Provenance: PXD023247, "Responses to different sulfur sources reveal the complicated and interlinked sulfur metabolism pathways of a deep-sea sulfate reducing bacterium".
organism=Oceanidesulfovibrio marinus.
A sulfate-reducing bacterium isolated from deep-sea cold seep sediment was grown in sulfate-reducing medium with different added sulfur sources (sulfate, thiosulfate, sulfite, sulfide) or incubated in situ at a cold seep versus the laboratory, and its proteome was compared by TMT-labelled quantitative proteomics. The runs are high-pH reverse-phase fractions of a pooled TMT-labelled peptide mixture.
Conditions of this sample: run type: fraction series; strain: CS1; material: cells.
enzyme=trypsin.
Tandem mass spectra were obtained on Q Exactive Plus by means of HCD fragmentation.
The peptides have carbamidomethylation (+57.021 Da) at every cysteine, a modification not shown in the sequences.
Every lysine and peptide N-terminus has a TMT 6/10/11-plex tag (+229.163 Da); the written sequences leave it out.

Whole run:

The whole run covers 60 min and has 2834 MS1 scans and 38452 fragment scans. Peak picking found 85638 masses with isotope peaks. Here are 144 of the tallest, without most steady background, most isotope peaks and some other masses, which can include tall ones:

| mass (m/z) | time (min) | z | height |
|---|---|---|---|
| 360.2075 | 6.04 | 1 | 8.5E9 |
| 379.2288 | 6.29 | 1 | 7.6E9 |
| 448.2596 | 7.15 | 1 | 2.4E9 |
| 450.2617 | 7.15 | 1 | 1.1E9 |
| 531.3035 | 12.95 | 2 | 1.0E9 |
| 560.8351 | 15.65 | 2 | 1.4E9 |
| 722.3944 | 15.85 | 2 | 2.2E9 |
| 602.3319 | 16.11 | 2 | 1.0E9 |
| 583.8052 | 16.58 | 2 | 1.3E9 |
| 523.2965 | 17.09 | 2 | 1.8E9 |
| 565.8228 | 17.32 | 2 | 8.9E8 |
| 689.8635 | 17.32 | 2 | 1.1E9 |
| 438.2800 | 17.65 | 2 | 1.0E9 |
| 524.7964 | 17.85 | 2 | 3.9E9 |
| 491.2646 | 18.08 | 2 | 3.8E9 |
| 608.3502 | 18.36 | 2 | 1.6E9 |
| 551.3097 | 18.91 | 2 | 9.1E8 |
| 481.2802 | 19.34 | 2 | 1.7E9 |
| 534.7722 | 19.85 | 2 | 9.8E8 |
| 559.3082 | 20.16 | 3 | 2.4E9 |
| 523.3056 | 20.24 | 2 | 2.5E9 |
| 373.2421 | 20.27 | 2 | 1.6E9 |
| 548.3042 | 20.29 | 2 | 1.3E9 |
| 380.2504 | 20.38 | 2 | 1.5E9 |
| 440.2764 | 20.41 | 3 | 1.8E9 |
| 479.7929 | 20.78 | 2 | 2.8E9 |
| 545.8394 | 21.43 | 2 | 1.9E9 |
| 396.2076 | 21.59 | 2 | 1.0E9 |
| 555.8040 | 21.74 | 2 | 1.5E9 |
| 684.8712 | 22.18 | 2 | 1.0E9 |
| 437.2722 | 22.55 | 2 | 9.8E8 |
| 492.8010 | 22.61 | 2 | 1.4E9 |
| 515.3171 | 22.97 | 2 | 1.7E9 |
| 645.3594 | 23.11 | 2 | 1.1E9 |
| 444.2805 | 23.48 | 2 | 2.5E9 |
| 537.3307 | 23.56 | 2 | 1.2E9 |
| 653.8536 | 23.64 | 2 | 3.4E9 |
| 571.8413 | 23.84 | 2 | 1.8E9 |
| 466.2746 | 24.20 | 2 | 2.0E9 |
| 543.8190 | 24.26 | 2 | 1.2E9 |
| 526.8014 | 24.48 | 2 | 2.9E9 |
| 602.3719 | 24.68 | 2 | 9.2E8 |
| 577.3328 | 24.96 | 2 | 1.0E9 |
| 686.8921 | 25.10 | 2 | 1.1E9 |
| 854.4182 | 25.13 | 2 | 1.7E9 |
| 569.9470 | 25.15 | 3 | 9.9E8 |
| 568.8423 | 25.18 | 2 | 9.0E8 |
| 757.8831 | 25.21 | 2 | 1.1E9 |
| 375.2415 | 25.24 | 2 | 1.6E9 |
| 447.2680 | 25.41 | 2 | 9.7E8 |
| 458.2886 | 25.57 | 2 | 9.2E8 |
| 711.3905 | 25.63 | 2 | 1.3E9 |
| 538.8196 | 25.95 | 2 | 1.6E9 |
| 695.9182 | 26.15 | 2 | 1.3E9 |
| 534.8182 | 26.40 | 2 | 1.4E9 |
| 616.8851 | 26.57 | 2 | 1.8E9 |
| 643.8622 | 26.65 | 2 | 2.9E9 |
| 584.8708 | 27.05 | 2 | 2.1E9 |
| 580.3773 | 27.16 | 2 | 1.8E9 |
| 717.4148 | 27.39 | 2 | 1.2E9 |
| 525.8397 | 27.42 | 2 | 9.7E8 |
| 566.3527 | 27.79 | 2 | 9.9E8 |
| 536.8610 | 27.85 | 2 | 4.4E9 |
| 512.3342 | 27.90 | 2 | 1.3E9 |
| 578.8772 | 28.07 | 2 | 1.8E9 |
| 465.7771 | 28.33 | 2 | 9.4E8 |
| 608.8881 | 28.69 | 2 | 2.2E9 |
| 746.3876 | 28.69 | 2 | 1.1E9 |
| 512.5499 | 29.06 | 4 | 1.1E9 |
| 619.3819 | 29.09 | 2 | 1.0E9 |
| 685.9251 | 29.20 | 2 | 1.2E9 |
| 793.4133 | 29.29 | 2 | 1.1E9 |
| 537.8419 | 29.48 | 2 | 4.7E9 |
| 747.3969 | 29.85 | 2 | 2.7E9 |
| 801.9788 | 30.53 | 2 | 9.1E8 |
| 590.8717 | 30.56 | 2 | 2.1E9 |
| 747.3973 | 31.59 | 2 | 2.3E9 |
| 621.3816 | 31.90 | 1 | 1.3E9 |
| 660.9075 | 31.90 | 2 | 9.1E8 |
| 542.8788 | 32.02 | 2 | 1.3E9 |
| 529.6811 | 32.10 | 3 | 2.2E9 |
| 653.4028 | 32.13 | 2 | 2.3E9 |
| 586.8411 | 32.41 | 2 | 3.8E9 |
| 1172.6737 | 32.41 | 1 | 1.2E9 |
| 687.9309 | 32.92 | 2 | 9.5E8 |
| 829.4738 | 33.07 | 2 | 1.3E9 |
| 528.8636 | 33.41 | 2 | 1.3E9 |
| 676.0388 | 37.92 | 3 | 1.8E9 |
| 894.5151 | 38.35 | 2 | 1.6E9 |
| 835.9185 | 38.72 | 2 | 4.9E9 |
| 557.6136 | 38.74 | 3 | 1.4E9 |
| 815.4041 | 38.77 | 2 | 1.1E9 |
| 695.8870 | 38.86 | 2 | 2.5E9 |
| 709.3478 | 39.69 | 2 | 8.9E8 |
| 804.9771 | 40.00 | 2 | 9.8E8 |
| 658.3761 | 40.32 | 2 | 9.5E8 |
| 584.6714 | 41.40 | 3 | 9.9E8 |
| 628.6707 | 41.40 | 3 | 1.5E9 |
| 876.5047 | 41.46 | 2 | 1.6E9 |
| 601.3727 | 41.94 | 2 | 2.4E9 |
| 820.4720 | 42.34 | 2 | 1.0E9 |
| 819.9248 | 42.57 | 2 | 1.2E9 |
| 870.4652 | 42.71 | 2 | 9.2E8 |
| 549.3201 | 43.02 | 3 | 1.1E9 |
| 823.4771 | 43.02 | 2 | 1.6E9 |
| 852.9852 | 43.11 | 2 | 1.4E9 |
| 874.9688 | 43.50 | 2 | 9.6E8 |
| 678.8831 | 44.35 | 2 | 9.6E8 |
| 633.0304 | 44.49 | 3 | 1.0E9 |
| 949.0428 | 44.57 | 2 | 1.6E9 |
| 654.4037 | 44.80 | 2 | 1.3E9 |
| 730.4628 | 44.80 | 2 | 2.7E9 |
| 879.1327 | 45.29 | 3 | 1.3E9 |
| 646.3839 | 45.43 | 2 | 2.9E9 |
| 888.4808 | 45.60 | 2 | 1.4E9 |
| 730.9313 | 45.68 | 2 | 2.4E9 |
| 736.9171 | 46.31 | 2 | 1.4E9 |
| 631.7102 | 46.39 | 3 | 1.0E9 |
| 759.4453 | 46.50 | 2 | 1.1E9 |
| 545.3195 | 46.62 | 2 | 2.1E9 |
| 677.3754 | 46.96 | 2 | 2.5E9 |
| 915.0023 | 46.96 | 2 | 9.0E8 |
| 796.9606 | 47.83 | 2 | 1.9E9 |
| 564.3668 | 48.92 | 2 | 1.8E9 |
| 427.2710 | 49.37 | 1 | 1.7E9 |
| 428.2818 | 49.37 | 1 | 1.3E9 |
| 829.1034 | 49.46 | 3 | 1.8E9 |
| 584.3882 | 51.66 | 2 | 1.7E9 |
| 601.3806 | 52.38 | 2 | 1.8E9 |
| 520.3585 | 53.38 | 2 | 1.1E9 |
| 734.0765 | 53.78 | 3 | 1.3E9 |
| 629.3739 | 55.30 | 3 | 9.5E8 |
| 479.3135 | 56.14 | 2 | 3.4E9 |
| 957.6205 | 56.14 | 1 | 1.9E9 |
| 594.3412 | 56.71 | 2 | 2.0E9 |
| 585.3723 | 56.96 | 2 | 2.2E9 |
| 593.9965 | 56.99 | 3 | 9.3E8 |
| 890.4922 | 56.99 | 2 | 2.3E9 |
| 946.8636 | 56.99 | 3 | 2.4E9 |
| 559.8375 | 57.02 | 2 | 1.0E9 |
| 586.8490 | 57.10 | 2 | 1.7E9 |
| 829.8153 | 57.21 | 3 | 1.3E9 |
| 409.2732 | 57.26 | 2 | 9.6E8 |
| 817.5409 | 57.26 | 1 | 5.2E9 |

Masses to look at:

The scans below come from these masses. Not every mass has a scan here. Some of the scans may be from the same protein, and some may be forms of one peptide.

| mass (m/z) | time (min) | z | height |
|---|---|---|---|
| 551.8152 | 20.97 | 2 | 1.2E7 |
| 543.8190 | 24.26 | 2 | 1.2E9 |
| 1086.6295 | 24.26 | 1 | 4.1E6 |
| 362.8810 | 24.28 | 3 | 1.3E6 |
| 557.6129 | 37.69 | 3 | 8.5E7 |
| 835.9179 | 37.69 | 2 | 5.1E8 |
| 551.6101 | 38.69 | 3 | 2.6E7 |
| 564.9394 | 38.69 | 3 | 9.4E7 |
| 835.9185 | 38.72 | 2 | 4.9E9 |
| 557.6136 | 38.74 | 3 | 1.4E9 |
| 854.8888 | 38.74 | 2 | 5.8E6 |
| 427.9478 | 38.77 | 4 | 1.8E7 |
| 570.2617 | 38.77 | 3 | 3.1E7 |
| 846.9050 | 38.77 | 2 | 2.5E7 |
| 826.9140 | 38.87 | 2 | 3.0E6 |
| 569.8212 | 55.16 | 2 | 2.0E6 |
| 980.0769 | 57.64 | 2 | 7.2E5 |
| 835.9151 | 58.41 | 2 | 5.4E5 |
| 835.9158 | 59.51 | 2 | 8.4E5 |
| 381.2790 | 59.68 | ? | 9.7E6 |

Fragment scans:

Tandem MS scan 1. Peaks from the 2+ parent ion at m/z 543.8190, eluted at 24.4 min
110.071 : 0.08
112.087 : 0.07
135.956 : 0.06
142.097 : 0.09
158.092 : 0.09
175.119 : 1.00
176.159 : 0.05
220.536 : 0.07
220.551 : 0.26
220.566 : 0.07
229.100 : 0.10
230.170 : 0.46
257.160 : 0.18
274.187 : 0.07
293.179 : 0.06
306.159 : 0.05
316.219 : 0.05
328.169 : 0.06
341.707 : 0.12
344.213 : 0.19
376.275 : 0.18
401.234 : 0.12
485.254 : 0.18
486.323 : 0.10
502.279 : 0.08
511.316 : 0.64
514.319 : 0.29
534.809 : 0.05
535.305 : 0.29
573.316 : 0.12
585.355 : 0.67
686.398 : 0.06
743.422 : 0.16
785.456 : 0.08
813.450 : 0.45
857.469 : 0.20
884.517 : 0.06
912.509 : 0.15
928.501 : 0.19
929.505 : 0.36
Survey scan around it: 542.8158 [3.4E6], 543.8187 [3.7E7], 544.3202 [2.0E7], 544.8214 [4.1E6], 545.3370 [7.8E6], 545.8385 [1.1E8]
Possible sequences:
1. NGIAPMVR | 0.99
Marked peaks: 112.087 = immonium R-NH3, 158.092 = y1-NH3, 175.119 = y1, 229.100 = int PM, 230.170 = cleaved tag, 257.160 = y2-NH3, 274.187 = y2, 316.219 = a1, 328.169 = int PMV, 344.213 = b1, 401.234 = b2, 485.254 = y4-NH3, 486.323 = a3, 502.279 = y4, 514.319 = b3, 534.809 = precursor-H2O++, 535.305 = precursor-NH3++, 573.316 = y5, 585.355 = b4, 686.398 = y6, 743.422 = y7, 785.456 = a6, 813.450 = b6, 884.517 = a7, 912.509 = b7

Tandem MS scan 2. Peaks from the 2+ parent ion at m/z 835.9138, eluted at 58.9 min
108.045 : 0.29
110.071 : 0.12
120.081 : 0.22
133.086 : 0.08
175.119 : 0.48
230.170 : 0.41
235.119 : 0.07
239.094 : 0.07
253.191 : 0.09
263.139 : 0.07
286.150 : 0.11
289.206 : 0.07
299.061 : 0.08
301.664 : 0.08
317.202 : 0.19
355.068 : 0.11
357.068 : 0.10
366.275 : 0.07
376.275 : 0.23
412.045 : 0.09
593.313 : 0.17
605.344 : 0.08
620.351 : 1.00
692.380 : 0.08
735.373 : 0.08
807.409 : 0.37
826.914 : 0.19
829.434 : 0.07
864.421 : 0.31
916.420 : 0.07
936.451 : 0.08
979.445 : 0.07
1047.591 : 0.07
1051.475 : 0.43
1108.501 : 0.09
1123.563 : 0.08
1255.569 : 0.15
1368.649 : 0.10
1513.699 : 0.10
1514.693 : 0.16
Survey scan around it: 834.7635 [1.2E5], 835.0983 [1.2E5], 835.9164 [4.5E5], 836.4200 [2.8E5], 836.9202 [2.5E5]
Possible sequences:
1. SFEVDEDGFLQR | 0.99
Marked peaks: 120.081 = immonium F, 175.119 = y1, 230.170 = cleaved tag, 286.150 = y2-NH3, 289.206 = a1, 317.202 = b1, 593.313 = b3, 620.351 = y5, 692.380 = b4, 735.373 = y6, 807.409 = b5, 826.914 = precursor-H2O++, 864.421 = y7, 936.451 = b6, 979.445 = y8, 1051.475 = b7, 1108.501 = b8, 1255.569 = b9, 1368.649 = b10

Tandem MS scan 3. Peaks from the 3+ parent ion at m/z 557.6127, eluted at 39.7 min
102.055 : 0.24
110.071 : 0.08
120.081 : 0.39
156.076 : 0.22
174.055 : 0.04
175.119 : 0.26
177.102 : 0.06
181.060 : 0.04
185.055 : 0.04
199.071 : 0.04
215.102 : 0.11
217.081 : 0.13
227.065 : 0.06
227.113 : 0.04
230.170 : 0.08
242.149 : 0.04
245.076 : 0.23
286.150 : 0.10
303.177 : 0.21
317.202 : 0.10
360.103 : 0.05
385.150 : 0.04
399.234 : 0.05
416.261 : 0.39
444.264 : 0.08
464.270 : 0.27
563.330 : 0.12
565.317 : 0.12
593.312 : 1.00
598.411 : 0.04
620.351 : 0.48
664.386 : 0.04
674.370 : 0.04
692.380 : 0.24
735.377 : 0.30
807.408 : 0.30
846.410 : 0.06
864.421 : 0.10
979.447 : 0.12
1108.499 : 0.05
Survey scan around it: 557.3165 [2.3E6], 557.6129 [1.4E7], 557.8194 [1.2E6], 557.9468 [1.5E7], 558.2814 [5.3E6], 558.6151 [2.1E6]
The same neutral mass as scan 2, in a different charge state, but 19 min earlier. The peaks in common include scan 2's b4, b5, b8, y1, y5, y6, y7 and y8.
Possible sequences:
1. SFEVDEDGFLQR | 0.99
Marked peaks: 102.055 = immonium E, 120.081 = immonium F, 175.119 = y1, 215.102 = int VD, 217.081 = int DE-CO, 227.065 = int DE-H2O, 230.170 = cleaved tag, 242.149 = int LQ, 245.076 = int DE, 286.150 = y2-NH3, 303.177 = y2, 317.202 = b1, 360.103 = int DED, 399.234 = y3-NH3, 416.261 = y3, 464.270 = b2, 563.330 = y4, 565.317 = a3, 593.312 = b3, 620.351 = y5, 664.386 = a4, 674.370 = b4-H2O, 692.380 = b4, 735.377 = y6, 807.408 = b5, 846.410 = y7-H2O, 864.421 = y7, 979.447 = y8, 1108.499 = b8

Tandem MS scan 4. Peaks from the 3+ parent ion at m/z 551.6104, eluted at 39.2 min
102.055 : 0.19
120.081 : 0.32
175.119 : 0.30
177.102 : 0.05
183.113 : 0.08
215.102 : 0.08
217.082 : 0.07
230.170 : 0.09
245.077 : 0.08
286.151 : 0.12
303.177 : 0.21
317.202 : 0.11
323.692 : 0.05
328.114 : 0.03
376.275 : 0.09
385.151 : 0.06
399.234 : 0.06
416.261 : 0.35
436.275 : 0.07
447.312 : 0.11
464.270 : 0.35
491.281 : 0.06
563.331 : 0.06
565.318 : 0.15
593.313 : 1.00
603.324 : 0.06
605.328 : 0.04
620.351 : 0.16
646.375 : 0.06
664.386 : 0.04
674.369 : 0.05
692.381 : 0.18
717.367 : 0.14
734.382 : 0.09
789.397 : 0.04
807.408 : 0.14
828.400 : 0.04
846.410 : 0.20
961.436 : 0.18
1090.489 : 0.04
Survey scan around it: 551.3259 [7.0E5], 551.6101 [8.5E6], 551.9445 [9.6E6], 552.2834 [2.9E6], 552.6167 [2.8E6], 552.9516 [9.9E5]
Relative to scan 2, the neutral mass is about 18.00 Da lighter. The peaks in common include scan 2's b1, b3, b4, b5, y1 and y5. Moved by the same mass: scan 2's b8 to 1090.489, y6 to 717.367, y7 to 846.410, y8 to 961.436.
Possible sequences:
1. SFEVDED[Dehydrated]GFLQR | 0.90
Marked peaks: 102.055 = immonium E, 120.081 = immonium F, 175.119 = y1, 215.102 = int VD, 217.082 = int DE-CO, 230.170 = cleaved tag, 245.077 = int DE, 286.151 = y2-NH3, 303.177 = y2, 317.202 = b1, 399.234 = y3-NH3, 416.261 = y3, 436.275 = a2, 464.270 = b2, 563.331 = y4, 565.318 = a3, 593.313 = b3, 603.324 = y5-NH3, 620.351 = y5, 664.386 = a4, 674.369 = b4-H2O, 692.381 = b4, 717.367 = y6, 789.397 = b5-H2O, 807.408 = b5, 828.400 = y7-H2O, 846.410 = y7, 961.436 = y8, 1090.489 = b8

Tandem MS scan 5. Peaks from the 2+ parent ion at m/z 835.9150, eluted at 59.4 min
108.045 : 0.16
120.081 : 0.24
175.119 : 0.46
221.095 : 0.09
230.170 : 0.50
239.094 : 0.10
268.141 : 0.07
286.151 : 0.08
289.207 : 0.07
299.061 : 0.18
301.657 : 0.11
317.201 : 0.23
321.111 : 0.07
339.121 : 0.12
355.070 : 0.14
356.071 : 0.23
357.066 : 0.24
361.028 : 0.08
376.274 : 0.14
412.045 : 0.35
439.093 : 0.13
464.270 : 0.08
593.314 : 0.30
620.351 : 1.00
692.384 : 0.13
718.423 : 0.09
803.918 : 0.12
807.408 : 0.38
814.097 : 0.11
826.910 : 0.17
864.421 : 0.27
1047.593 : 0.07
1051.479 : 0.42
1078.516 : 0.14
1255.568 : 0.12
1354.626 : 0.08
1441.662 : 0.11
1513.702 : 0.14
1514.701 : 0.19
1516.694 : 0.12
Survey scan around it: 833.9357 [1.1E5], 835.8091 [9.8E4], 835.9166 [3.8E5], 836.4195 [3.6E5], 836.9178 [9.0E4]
The same neutral mass as scan 3, in a different charge state, but 20 min later. Shared peaks include scan 3's b1, b2, b3, b4, b5, y1, y5 and y7.
Possible sequences:
1. SFEVDEDGFLQR | 0.99
Marked peaks: 120.081 = immonium F, 175.119 = y1, 230.170 = cleaved tag, 286.151 = y2-NH3, 289.207 = a1, 317.201 = b1, 464.270 = b2, 593.314 = b3, 620.351 = y5, 692.384 = b4, 807.408 = b5, 826.910 = precursor-H2O++, 864.421 = y7, 1051.479 = b7, 1078.516 = y9, 1255.568 = b9, 1354.626 = y11

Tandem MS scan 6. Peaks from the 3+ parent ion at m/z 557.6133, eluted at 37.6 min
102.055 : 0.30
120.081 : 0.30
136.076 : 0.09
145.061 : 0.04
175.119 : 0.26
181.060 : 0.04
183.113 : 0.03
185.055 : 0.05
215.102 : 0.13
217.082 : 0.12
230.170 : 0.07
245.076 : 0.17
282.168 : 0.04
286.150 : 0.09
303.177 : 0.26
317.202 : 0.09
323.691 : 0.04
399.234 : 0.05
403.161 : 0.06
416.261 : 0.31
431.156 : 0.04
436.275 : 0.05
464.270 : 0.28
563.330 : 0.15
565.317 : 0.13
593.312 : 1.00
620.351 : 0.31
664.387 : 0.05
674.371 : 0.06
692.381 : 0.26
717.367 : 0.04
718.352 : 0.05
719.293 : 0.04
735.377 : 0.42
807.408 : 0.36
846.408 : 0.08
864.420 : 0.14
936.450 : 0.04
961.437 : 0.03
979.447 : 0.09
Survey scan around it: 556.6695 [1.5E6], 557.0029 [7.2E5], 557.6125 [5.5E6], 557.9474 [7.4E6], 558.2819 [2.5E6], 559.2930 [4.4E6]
The same precursor as scan 3, but 2 min earlier. Shared peaks include scan 3's y1, y2, y3, y4, y5, y6, y7 and y8.
Possible sequences:
1. SFEVDEDGFLQR | 0.99
Marked peaks: 102.055 = immonium E, 120.081 = immonium F, 175.119 = y1, 215.102 = int VD, 217.082 = int DE-CO, 230.170 = cleaved tag, 245.076 = int DE, 282.168 = y4++, 286.150 = y2-NH3, 303.177 = y2, 317.202 = b1, 399.234 = y3-NH3, 416.261 = y3, 436.275 = a2, 464.270 = b2, 563.330 = y4, 565.317 = a3, 593.312 = b3, 620.351 = y5, 664.387 = a4, 674.371 = b4-H2O, 692.381 = b4, 717.367 = y6-H2O, 718.352 = y6-NH3, 735.377 = y6, 807.408 = b5, 846.408 = y7-H2O, 864.420 = y7, 936.450 = b6, 961.437 = y8-H2O, 979.447 = y8

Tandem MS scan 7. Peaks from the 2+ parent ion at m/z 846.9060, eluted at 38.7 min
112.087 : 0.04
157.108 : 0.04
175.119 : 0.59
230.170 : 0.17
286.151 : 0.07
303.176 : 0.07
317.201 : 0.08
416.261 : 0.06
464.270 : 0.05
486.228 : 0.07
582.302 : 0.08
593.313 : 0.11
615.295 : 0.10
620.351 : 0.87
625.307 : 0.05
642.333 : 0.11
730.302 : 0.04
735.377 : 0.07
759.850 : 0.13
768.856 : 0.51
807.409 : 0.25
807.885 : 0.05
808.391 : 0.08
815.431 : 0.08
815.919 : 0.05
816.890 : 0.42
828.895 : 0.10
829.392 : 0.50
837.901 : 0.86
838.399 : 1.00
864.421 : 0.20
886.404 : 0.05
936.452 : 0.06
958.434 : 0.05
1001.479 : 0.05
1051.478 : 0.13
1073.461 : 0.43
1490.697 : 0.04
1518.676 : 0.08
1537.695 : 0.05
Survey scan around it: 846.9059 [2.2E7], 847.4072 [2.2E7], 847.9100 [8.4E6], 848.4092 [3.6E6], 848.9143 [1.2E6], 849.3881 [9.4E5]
Compared with scan 6, this peptide measures about 21.98 Da heavier. Recurring here: that scan's b1, b2, y1, y2, y3, y5, y6 and y7. Shifted by that mass: scan 6's b3 to 615.295, b5 to 829.392, b6 to 958.434.
Possible sequences:
1. SFEVDEDGFLQR with a sodium ion in place of a proton (+21.982 Da); the site is not settled | 0.90
Marked peaks: 112.087 = immonium R-NH3, 157.108 = y1-H2O, 175.119 = y1, 230.170 = cleaved tag, 286.151 = y2-NH3, 303.176 = y2, 317.201 = b1, 416.261 = y3, 464.270 = b2, 615.295 = b3, 620.351 = y5, 735.377 = y6, 829.392 = b5, 837.901 = precursor-H2O++, 838.399 = precursor-NH3++, 864.421 = y7, 958.434 = b6, 1073.461 = b7

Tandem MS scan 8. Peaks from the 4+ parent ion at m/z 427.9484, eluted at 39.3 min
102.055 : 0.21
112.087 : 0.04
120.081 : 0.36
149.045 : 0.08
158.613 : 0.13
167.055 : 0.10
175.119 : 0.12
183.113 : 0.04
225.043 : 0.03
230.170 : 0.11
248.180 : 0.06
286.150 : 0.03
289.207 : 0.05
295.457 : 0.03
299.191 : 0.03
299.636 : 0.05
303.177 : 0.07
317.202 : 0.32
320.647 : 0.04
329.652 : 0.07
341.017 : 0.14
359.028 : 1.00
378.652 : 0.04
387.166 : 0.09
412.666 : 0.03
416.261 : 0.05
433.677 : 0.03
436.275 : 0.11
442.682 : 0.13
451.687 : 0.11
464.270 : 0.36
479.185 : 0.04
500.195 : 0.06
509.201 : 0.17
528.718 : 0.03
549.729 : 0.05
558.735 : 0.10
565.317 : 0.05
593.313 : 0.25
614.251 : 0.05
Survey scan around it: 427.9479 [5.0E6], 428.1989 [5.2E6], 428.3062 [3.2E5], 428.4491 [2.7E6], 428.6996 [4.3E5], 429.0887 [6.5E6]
Relative to scan 6, the neutral mass is about 37.95 Da heavier. Recurring here: scan 6's b1, b2, b3, y1, y2 and y3.
Possible sequences:
1. SFEVDEDGFLQR and a calcium ion in place of two protons (+37.947 Da), position not fixed by the fragments | 0.90
Marked peaks: 102.055 = immonium E, 112.087 = immonium R-NH3, 120.081 = immonium F, 175.119 = y1, 230.170 = cleaved tag, 286.150 = y2-NH3, 289.207 = a1, 303.177 = y2, 317.202 = b1, 378.652 = y6-NH3++, 387.166 = y6++, 416.261 = y3, 436.275 = a2, 442.682 = y7-H2O++, 451.687 = y7++, 464.270 = b2, 500.195 = y8-H2O++, 509.201 = y8++, 549.729 = y9-H2O++, 558.735 = y9++, 565.317 = a3, 593.313 = b3, 614.251 = y10-H2O++

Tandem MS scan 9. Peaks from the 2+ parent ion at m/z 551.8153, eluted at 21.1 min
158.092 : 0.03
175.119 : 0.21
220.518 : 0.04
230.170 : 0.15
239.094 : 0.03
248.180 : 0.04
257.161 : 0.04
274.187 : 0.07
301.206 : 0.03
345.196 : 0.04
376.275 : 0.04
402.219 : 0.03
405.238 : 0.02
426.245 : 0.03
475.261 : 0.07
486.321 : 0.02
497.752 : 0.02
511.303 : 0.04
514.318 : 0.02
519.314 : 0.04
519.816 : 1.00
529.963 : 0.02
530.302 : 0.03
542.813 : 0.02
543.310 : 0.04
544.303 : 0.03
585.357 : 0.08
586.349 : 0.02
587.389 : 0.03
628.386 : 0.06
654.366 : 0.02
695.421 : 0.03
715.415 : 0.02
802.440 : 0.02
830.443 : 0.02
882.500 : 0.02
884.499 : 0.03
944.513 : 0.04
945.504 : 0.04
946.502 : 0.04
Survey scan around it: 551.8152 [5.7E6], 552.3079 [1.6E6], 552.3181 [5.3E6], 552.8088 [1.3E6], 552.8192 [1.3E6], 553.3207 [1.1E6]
Against scan 1, the neutral mass is about 15.99 Da heavier. The peaks in common include that scan's b3, b4, y1 and y2.
Possible sequences:
1. NGIAPM[Oxidation]VR | 0.99
Marked peaks: 158.092 = y1-NH3, 175.119 = y1, 230.170 = cleaved tag, 257.161 = y2-NH3, 274.187 = y2, 486.321 = a3, 514.318 = b3, 519.816 = precursor-CH4SO++, 542.813 = precursor-H2O++, 543.310 = precursor-NH3++, 585.357 = b4, 695.421 = y7-CH4SO

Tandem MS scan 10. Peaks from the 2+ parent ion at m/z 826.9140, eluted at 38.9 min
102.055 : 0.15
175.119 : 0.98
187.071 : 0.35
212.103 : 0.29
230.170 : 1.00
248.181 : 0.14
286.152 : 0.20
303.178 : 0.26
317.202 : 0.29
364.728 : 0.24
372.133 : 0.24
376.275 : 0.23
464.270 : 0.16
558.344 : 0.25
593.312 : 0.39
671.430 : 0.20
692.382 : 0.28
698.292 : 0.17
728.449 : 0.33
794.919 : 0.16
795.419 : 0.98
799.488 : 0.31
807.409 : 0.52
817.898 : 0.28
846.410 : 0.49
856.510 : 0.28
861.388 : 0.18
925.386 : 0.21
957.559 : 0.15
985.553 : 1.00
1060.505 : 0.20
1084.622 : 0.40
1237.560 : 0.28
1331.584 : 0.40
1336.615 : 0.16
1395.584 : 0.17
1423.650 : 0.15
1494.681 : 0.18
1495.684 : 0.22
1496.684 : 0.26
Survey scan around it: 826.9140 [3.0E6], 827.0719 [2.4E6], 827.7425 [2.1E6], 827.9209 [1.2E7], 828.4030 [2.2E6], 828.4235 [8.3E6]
The same neutral mass as scan 4, at another charge and at about the same time. Shared peaks include scan 4's b1, b2, b3, b4, b5, y1, y2 and y7.
Possible sequences:
1. SFEVDED[Dehydrated]GFLQR | 0.55
2. SFEVDE[Dehydrated]DGFLQR | 0.30
Marked peaks under the best match: 102.055 = immonium E, 175.119 = y1, 230.170 = cleaved tag, 286.152 = y2-NH3, 303.178 = y2, 317.202 = b1, 464.270 = b2, 593.312 = b3, 692.382 = b4, 807.409 = b5, 817.898 = precursor-H2O++, 846.410 = y7, 1060.505 = y9, 1237.560 = b9, 1336.615 = y11

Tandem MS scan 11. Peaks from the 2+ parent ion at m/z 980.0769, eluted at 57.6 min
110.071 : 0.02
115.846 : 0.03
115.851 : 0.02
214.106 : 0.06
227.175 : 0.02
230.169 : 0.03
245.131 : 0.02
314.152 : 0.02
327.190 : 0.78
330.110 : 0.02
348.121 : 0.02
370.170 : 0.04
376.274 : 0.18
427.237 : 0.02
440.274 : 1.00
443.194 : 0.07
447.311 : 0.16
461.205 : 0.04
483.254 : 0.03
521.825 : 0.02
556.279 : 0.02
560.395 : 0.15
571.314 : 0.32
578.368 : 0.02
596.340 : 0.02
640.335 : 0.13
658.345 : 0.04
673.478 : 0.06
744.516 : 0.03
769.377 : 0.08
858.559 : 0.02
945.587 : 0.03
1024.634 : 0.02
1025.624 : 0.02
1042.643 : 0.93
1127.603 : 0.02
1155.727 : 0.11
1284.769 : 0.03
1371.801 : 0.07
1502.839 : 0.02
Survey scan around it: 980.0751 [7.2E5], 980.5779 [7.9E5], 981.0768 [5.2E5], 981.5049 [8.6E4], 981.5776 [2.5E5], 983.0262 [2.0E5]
Possible sequences: no reliable match

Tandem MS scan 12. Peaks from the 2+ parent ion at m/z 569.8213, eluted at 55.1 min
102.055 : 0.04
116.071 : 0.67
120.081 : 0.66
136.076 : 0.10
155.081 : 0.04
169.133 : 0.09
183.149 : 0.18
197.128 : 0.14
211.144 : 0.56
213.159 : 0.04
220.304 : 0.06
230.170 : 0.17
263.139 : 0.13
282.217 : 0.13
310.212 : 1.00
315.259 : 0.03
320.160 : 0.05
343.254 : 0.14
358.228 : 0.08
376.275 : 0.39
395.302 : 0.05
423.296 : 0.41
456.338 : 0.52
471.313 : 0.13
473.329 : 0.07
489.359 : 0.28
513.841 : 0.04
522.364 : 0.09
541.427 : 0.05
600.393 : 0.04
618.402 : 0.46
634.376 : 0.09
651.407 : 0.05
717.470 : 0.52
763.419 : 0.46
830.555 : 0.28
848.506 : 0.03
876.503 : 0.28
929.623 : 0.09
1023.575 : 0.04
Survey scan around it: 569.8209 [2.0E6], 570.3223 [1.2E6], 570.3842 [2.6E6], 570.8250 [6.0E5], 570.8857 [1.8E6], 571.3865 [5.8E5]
Possible sequences:
1. QIYELFP | 0.98
Marked peaks: 102.055 = immonium E, 116.071 = y1, 120.081 = immonium F, 136.076 = immonium Y, 230.170 = cleaved tag, 263.139 = y2, 358.228 = b1, 471.313 = b2, 634.376 = b3, 763.419 = b4, 848.506 = a5, 876.503 = b5, 1023.575 = b6

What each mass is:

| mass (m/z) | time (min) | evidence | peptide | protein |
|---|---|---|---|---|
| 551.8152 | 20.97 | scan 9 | NGIAPM[Oxidation]VR | tusE |
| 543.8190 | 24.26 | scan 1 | NGIAPMVR | tusE |
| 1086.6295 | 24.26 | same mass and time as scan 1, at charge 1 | NGIAPMVR | tusE |
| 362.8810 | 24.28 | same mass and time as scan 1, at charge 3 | NGIAPMVR | tusE |
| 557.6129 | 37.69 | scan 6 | SFEVDEDGFLQR | tusE |
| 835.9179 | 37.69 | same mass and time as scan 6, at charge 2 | SFEVDEDGFLQR | tusE |
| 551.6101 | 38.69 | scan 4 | SFEVDED[Dehydrated]GFLQR | tusE |
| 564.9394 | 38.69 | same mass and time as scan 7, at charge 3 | SFEVDEDGFLQR with a sodium ion in place of a proton (+21.982 Da); the site is not settled | tusE |
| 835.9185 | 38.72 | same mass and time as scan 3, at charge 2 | SFEVDEDGFLQR | tusE |
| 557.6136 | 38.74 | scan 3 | SFEVDEDGFLQR | tusE |
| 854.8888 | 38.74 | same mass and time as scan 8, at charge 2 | SFEVDEDGFLQR and a calcium ion in place of two protons (+37.947 Da), position not fixed by the fragments | tusE |
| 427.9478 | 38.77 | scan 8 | SFEVDEDGFLQR + a calcium ion in place of two protons (+37.947 Da) (site open) | tusE |
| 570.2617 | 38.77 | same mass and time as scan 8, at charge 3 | SFEVDEDGFLQR and a calcium ion in place of two protons (+37.947 Da), position not fixed by the fragments | tusE |
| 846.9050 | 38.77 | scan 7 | SFEVDEDGFLQR with a sodium ion in place of a proton (+21.982 Da) (unlocalised) | tusE |
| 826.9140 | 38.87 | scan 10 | SFEVDED[Dehydrated]GFLQR (site uncertain) | tusE |
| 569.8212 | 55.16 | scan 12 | QIYELFP | tusE |
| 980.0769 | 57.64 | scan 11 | unlabelled | - |
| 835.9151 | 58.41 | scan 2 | SFEVDEDGFLQR | tusE |
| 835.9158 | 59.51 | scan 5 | SFEVDEDGFLQR | tusE |
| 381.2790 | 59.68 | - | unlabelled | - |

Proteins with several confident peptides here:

- Scans 1, 2, 3, 4, 5, 6, 7, 8, 9, 10 and 12: 3 peptides of Sulfite reductase (tusE, A0A6P1ZFL0). These scans cover residues 10-21, 60-67 and 79-85 of its 105 residues.